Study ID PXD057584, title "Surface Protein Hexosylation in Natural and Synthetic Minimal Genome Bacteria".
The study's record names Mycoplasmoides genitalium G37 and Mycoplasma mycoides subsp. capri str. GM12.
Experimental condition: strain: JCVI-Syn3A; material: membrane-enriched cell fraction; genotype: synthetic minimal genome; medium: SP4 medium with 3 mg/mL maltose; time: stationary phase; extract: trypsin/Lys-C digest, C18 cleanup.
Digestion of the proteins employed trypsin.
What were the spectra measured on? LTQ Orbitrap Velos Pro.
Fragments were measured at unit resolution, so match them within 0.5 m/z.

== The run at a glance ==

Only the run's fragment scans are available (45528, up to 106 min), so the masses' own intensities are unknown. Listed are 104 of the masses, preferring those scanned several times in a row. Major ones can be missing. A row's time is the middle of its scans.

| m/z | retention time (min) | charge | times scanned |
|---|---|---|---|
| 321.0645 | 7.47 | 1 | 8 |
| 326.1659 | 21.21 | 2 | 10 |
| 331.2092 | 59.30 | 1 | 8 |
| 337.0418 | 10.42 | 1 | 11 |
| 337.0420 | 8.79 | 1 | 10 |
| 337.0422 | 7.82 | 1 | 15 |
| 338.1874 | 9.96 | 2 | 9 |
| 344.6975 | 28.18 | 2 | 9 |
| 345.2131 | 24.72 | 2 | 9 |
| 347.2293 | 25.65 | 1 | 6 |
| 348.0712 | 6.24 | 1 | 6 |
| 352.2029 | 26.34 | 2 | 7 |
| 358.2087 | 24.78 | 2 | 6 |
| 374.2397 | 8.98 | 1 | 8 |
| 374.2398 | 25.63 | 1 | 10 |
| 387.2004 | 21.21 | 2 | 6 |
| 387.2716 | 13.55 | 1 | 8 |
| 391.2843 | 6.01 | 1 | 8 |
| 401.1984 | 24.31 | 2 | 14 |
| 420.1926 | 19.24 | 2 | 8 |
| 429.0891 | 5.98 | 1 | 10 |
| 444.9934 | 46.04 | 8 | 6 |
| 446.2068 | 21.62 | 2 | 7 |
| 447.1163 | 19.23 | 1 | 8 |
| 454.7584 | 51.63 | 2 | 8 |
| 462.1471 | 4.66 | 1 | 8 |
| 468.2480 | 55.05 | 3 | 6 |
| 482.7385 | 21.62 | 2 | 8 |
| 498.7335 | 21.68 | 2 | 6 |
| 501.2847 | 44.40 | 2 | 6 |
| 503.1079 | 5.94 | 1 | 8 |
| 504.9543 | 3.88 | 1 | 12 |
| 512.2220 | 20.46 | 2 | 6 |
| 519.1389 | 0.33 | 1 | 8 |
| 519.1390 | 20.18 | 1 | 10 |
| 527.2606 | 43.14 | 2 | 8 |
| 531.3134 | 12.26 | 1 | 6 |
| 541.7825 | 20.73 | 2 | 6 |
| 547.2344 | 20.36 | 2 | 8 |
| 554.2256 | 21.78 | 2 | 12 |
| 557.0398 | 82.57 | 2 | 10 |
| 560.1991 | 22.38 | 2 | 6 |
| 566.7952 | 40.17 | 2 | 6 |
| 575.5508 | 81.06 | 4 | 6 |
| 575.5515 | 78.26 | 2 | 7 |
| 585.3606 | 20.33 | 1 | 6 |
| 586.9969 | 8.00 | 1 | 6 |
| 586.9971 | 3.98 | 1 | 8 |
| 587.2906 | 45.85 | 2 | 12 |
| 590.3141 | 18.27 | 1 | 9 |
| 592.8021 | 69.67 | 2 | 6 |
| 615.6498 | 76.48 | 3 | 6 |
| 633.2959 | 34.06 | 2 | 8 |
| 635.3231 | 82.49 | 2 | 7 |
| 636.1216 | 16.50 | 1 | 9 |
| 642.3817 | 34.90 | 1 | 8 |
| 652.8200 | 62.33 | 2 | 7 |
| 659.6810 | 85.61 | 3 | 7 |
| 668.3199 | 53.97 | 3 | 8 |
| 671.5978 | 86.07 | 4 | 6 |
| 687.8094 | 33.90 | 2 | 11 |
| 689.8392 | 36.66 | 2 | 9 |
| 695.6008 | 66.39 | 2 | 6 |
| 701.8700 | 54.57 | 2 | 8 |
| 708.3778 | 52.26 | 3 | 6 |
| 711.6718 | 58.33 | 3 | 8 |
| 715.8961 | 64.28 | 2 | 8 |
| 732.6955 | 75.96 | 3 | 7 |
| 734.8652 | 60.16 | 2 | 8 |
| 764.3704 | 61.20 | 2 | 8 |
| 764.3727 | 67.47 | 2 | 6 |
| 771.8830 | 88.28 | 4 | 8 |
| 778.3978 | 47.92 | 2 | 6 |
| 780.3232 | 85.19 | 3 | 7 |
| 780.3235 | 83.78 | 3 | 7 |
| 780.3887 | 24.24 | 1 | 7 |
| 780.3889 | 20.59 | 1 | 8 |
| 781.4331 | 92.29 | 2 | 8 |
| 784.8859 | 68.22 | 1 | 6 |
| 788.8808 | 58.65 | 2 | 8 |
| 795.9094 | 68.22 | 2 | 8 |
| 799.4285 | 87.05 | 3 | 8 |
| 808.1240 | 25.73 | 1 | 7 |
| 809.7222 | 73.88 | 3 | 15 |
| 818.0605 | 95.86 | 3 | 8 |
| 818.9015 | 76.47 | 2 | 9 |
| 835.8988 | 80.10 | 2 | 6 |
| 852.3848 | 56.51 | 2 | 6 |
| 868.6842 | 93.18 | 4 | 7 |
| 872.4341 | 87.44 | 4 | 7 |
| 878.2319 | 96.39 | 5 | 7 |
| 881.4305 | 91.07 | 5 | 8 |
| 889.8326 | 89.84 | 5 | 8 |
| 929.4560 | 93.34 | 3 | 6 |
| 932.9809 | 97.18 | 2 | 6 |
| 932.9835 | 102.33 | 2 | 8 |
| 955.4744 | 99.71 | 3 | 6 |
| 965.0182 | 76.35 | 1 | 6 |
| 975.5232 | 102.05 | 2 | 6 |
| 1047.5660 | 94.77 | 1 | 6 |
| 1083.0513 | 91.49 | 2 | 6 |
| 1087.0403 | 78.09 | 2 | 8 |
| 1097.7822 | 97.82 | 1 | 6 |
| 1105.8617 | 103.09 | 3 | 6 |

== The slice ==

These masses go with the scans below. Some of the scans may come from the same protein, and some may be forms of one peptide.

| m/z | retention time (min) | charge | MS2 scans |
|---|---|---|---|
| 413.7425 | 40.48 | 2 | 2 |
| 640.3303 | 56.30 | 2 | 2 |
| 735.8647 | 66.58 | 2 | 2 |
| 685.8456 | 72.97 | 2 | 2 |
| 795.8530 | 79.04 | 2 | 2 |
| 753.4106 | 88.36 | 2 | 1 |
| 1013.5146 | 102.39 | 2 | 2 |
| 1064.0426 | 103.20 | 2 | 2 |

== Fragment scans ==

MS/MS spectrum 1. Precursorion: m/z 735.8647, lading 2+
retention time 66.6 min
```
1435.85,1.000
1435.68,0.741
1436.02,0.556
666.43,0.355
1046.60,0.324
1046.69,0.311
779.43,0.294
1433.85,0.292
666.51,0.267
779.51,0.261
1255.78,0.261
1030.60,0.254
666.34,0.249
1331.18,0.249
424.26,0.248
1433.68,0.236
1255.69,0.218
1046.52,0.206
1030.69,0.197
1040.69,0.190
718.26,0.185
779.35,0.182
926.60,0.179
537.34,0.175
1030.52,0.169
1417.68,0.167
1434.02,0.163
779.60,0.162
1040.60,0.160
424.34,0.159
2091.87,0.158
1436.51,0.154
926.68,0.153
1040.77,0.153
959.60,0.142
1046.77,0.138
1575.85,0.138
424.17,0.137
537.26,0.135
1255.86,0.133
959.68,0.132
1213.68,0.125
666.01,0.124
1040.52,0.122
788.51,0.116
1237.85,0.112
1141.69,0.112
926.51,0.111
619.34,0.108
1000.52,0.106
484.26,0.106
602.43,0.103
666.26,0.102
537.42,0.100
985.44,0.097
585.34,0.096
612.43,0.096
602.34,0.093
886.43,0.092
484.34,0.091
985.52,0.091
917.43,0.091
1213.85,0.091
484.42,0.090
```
Peak identities:
424.26  y3
537.34  y4
666.43  y5
779.43  y6
788.51  b7-NH3
917.43  b8-NH3
926.60  y7
1030.60  b9-NH3
1040.69  y8
1141.69  y9
1255.78  y10
ID: TNNTNFIEINYK - 90%

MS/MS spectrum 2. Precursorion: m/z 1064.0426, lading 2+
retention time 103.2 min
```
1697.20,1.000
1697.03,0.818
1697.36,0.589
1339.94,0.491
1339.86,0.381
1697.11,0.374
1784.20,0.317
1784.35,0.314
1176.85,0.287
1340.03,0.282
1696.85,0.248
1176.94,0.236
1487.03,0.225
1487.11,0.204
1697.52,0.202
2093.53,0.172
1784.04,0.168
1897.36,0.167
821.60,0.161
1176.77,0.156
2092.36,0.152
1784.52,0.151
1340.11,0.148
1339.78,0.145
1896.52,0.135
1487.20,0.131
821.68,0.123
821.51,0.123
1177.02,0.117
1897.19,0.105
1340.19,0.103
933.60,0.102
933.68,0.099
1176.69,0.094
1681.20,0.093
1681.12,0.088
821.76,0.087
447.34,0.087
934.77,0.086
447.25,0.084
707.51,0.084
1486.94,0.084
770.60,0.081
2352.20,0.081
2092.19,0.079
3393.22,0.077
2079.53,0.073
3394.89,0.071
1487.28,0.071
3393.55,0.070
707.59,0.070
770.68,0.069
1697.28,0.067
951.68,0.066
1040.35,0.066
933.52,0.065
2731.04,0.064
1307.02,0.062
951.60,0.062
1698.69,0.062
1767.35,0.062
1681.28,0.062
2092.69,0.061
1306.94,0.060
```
Peak identities:
447.34  y4
707.51  y6
770.60  b7-H2O
821.60  y7
933.60  b8-H2O
951.68  b8
1176.85  y10
1307.02  b11
1339.94  y11
1487.03  y12
1681.20  b14
1697.20  y14
1784.20  y15
1897.19  y16
ID: TELSPLFYNQLNFINADK - 90%

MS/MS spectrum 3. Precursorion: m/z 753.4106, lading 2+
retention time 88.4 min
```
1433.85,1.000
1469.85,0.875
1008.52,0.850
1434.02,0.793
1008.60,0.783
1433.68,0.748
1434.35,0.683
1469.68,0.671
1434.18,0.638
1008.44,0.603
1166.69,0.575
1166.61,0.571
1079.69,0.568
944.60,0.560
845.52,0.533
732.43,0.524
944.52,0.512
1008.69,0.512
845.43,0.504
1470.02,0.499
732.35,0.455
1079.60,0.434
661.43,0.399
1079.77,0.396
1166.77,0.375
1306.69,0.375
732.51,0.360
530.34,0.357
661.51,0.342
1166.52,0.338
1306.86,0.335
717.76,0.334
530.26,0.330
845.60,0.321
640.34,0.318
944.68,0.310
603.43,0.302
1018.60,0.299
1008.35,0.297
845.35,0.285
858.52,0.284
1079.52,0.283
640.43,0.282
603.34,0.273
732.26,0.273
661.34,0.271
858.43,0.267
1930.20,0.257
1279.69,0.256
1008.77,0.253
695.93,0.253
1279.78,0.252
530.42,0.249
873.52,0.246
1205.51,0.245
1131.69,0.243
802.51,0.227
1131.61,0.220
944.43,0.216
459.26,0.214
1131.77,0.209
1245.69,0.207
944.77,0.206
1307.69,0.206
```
Peak identities:
603.43  y5
640.34  y11 2+
661.43  b6
732.43  y6
845.52  y7
1008.52  y8
1018.60  b9
1079.69  y9
1131.69  b10
1166.69  y10
1245.69  b11
1279.69  y11
ID: ILISAYIEDINNK - 90%

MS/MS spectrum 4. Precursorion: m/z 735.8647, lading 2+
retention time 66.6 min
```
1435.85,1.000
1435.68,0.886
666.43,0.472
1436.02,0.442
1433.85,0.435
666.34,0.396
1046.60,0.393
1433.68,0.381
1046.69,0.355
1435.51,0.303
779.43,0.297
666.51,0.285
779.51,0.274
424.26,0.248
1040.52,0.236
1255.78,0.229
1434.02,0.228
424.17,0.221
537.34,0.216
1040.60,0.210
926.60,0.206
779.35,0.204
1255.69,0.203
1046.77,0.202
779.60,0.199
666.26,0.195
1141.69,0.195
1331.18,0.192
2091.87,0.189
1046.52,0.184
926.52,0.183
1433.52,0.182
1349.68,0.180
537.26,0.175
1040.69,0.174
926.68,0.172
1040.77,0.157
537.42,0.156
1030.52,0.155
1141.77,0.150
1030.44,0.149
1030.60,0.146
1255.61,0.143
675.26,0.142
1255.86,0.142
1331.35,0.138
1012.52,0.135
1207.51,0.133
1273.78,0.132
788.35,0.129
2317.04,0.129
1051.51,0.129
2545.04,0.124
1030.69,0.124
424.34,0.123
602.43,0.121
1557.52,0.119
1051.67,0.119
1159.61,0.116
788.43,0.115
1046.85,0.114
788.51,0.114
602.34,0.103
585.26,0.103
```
The same precursor as scan 1 and at about the same time. The peaks in common include scan 1's y3, y4, y5, y6, y7, y8, y9 and y10.
Peak identities:
424.26  y3
537.34  y4
666.43  y5
675.26  b6-NH3
779.43  y6
788.35  b7-NH3
926.60  y7
1030.52  b9-NH3
1040.52  y8
1141.69  y9
1255.78  y10
ID: TNNTNFIEINYK - 90%

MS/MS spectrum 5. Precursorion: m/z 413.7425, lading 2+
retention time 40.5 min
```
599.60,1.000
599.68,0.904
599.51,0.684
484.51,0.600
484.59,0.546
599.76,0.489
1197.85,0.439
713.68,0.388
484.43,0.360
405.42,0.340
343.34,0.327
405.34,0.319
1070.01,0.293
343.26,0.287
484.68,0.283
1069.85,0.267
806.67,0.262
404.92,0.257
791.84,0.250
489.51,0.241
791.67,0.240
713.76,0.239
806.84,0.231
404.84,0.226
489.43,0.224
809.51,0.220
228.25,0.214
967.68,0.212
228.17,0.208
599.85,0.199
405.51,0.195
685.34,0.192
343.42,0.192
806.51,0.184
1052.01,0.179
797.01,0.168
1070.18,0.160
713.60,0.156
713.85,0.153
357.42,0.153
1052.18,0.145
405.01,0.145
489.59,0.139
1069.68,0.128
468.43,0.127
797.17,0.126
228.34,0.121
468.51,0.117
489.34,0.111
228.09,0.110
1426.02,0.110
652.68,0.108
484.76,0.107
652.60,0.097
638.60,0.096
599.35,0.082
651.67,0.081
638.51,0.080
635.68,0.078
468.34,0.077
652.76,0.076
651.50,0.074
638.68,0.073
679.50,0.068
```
Peak identities:
228.25  b2
343.34  b3
357.42  y6 2+
404.92  prec-H2O 2+
484.51  y4
599.60  y5
635.68  b6-NH3
652.68  b6
713.68  y6
ID: INDPVIR - 90%

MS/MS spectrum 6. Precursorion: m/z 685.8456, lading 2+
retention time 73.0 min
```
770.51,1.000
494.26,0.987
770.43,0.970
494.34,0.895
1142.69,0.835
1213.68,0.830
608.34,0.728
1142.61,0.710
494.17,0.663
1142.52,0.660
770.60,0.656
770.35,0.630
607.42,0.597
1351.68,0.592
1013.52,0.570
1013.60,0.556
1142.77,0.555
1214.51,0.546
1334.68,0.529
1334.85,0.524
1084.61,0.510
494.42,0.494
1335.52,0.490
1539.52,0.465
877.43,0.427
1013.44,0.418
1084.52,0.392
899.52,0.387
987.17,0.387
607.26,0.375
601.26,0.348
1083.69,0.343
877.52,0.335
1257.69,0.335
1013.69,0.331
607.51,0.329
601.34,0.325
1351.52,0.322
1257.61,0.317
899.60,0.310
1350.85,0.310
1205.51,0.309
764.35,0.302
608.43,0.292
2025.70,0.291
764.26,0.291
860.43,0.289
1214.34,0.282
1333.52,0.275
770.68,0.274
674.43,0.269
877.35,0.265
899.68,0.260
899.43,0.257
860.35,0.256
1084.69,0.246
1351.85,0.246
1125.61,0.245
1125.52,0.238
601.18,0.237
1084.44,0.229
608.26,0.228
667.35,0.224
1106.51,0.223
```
Peak identities:
494.26  y4
601.26  b5
607.42  y5
764.35  b6
770.51  y6
860.43  b7-NH3
877.43  b7
899.52  y7
1013.52  y8
1125.61  b9
1142.69  y9
1257.69  y10
ID: IDENEYITFVK - 99%

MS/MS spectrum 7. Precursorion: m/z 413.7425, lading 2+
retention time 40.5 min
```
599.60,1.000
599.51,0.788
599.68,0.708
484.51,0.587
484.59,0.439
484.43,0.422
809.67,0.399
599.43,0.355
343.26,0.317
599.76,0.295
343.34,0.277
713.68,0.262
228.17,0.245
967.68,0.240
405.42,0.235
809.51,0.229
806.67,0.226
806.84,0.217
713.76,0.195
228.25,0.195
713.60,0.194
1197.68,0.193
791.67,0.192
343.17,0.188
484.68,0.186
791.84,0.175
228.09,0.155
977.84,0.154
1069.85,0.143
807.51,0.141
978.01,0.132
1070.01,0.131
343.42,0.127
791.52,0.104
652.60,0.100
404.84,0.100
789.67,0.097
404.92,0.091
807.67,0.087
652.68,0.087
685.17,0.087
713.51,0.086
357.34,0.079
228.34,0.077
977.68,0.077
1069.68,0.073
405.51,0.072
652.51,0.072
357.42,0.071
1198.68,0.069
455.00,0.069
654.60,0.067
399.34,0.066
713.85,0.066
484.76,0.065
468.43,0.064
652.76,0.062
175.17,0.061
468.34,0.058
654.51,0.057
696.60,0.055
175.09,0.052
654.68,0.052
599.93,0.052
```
The same precursor as scan 5 and at about the same time. Recurring here: scan 5's b2, b3, b6, y4, y5, y6 and y6 2+.
Peak identities:
175.17  y1
228.17  b2
343.26  b3
357.34  y6 2+
404.84  prec-H2O 2+
484.51  y4
599.60  y5
652.60  b6
696.60  y6-NH3
713.68  y6
ID: INDPVIR - 90%

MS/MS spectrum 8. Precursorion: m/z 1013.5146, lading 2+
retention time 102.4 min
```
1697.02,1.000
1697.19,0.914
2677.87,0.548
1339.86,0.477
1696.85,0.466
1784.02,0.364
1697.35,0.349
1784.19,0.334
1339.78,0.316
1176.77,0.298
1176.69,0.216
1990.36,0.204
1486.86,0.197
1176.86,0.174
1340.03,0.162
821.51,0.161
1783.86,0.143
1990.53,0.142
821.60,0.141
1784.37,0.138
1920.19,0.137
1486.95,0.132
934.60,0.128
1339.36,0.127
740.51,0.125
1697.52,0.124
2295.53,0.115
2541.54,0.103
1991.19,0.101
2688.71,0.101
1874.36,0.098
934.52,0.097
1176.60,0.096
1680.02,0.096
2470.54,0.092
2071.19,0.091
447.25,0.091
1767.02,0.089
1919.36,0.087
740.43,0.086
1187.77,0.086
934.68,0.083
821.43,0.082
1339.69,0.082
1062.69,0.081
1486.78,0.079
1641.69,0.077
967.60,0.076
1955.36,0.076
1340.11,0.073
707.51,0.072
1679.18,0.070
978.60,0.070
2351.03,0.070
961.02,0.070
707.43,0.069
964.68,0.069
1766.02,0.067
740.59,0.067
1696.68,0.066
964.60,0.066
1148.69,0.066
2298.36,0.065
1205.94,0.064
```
Relative to scan 2, this peptide measures about 101.06 Da lighter. Recurring here: scan 2's y4, y6, y7, y10, y11, y12, y14 and y15. Moved by the same mass: scan 2's b11 to 1205.94 (b10 here).
Peak identities:
447.25  y4
707.51  y6
821.51  y7
934.60  y8
964.68  b8
1062.69  y9
1176.77  y10
1187.77  b10-H2O
1205.94  b10
1339.86  y11
1486.86  y12
1679.18  y14-H2O
1680.02  y14-NH3
1697.02  y14
1766.02  y15-H2O
1767.02  y15-NH3
1784.02  y15
ID: ELSPLFYNQLNFINADK - 90%

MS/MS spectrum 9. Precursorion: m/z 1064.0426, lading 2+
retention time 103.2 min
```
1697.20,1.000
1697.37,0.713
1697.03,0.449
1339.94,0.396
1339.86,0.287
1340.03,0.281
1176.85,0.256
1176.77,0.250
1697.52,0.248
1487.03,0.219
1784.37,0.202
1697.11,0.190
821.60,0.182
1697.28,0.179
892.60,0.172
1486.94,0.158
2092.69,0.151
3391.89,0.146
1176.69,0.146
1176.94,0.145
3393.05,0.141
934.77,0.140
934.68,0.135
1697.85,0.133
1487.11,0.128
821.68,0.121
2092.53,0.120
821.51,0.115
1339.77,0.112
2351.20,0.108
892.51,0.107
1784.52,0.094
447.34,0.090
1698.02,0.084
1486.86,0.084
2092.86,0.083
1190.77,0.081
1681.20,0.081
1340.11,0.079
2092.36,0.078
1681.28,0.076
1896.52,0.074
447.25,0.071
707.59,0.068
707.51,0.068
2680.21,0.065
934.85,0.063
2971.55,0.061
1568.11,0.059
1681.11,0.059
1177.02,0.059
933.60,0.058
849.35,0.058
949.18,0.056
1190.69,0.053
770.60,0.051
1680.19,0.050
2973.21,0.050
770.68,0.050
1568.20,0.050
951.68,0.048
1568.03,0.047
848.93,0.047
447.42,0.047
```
The same precursor as scan 2 and at about the same time. Shared peaks include scan 2's y4, y6, y7, y10, y11, y12, y14 and y15.
Peak identities:
447.34  y4
707.59  y6
770.60  b7-H2O
821.60  y7
849.35  y14 2+
892.60  y15 2+
933.60  b8-H2O
934.77  y8
949.18  y16 2+
951.68  b8
1176.85  y10
1339.94  y11
1487.03  y12
1568.11  b13
1680.19  y14-NH3
1681.20  b14
1697.20  y14
1784.37  y15
ID: TELSPLFYNQLNFINADK - 99%

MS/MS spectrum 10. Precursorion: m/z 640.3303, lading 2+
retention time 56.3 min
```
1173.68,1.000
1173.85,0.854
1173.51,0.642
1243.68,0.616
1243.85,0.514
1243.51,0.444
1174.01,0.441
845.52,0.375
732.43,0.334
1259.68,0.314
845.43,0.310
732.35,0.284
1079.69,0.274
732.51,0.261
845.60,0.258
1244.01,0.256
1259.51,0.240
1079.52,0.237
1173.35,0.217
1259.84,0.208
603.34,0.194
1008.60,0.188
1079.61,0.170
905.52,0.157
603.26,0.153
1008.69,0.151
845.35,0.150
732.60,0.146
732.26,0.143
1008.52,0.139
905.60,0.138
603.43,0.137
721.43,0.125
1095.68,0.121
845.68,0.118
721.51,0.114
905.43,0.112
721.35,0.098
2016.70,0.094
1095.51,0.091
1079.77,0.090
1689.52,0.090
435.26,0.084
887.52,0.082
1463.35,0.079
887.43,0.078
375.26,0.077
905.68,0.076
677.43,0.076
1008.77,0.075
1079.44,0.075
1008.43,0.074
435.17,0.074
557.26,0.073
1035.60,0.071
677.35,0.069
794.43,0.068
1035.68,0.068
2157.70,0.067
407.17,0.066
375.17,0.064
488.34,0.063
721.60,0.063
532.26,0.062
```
Relative to scan 3, this peptide measures about 226.16 Da lighter. Shared peaks include that scan's y5, y6, y7, y8 and y9. Moved by the same mass: scan 3's b6 to 435.26 (b4 here), b10 to 905.52 (b8 here).
Peak identities:
375.26  y3
407.17  a4
435.26  b4
488.34  y4
603.34  y5
677.43  b6
732.43  y6
845.52  y7
887.52  b8-H2O
905.52  b8
1008.60  y8
1079.69  y9
ID: ISAYIEDINNK - 90%

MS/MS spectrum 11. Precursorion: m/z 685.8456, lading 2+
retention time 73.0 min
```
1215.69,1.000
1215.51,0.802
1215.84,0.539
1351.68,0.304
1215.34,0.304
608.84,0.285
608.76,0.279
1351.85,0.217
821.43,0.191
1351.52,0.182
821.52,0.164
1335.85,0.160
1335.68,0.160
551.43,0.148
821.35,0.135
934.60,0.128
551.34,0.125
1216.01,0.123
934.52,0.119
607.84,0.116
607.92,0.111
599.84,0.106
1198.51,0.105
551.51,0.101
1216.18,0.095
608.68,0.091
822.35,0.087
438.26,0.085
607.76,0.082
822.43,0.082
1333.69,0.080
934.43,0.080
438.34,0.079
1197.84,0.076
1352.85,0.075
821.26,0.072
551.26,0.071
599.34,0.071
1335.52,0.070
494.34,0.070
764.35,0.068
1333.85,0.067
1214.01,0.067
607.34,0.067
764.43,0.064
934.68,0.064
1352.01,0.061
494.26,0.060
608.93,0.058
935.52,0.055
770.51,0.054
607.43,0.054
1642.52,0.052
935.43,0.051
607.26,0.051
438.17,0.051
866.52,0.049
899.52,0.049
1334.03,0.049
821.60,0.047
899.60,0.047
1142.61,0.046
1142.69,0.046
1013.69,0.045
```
The same precursor as scan 6 and at about the same time. Recurring here: scan 6's b6, y4, y5, y6, y7, y8 and y9.
Peak identities:
494.34  y4
607.34  y5
764.35  b6
770.51  y6
899.52  y7
1013.69  y8
1142.61  y9
ID: IDENEYITFVK - 90%

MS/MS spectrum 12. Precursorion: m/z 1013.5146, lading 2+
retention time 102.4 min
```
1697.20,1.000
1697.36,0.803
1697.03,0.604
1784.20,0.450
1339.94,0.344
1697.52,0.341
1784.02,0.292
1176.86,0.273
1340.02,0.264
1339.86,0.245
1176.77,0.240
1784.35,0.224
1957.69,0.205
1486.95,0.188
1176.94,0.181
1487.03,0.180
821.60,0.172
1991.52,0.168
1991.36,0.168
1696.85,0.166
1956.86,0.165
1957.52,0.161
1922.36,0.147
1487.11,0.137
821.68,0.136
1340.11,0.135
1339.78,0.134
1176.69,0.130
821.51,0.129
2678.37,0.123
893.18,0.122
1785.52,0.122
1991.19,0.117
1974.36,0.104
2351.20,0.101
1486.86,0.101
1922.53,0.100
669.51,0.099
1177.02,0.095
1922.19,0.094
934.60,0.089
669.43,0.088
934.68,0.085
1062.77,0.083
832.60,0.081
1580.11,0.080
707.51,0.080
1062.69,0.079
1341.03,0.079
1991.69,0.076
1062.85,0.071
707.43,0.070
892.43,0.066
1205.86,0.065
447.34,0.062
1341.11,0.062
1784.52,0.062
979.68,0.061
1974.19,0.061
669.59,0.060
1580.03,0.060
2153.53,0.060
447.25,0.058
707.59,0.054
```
The same precursor as scan 8 and at about the same time. The peaks in common include that scan's y7, y8, y9, y10, y11, y12, y14 and y15.
Peak identities:
447.34  y4
669.51  b6-H2O
707.51  y6
821.60  y7
832.60  b7-H2O
934.60  y8
1062.77  y9
1176.86  y10
1205.86  b10
1339.94  y11
1486.95  y12
1580.11  b13
1697.20  y14
1784.20  y15
ID: ELSPLFYNQLNFINADK - 90%

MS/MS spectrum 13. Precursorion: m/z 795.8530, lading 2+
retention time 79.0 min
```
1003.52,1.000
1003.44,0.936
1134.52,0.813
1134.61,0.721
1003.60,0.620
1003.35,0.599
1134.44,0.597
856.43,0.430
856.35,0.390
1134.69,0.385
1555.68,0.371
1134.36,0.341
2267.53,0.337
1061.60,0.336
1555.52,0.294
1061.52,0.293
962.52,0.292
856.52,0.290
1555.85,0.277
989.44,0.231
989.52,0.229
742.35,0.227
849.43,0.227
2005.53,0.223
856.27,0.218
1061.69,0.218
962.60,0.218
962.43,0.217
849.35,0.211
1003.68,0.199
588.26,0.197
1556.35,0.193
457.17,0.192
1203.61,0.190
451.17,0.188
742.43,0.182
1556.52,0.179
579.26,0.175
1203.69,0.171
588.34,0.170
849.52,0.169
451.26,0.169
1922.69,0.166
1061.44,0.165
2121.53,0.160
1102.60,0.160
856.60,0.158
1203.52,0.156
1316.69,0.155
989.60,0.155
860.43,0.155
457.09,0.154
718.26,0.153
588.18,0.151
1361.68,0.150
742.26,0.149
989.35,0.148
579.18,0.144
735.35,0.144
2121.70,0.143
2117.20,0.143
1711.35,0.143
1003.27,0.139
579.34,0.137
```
Peak identities:
451.17  y3
457.17  b4
579.26  y4
588.26  b5
718.26  b6-NH3
735.35  b6
742.35  y5
849.43  b7
856.43  y6
1003.52  y7
1134.52  y8
1361.68  y10
ID: DNNLMFNYQFER - 99%

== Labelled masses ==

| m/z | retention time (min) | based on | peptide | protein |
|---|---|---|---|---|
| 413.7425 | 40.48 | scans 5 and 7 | INDPVIR | Uncharacterized protein (A0AAE2JSQ7) |
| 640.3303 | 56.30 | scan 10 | ISAYIEDINNK | Uncharacterized protein (A0AAE2JSQ7) |
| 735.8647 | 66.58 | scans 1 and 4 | TNNTNFIEINYK | Uncharacterized protein (A0AAE2JSQ7) |
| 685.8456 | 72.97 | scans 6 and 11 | IDENEYITFVK | Nitroreductase family protein (A0AAE2JT71) |
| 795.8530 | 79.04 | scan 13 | DNNLMFNYQFER | Uncharacterized protein (A0AAE2JSQ7) |
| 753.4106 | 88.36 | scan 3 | ILISAYIEDINNK | Uncharacterized protein (A0AAE2JSQ7) |
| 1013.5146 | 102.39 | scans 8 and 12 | ELSPLFYNQLNFINADK | Nitroreductase family protein (A0AAE2JT71) |
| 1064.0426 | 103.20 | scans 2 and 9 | TELSPLFYNQLNFINADK | Nitroreductase family protein (A0AAE2JT71) |

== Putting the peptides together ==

- Scans 1, 3, 4, 5, 7, 10 and 13: 5 peptides of Uncharacterized protein (TS59_0653, A0AAE2JSQ7, Mycoplasma mycoides). These scans cover residues 90-101, 140-151 and 171-190 of its 202 residues.
- Scans 2, 6, 8, 9, 11 and 12: 3 peptides of Nitroreductase family protein (TS59_0391, A0AAE2JT71, Mycoplasma mycoides). These scans cover residues 62-79 and 206-216 of its 216 residues.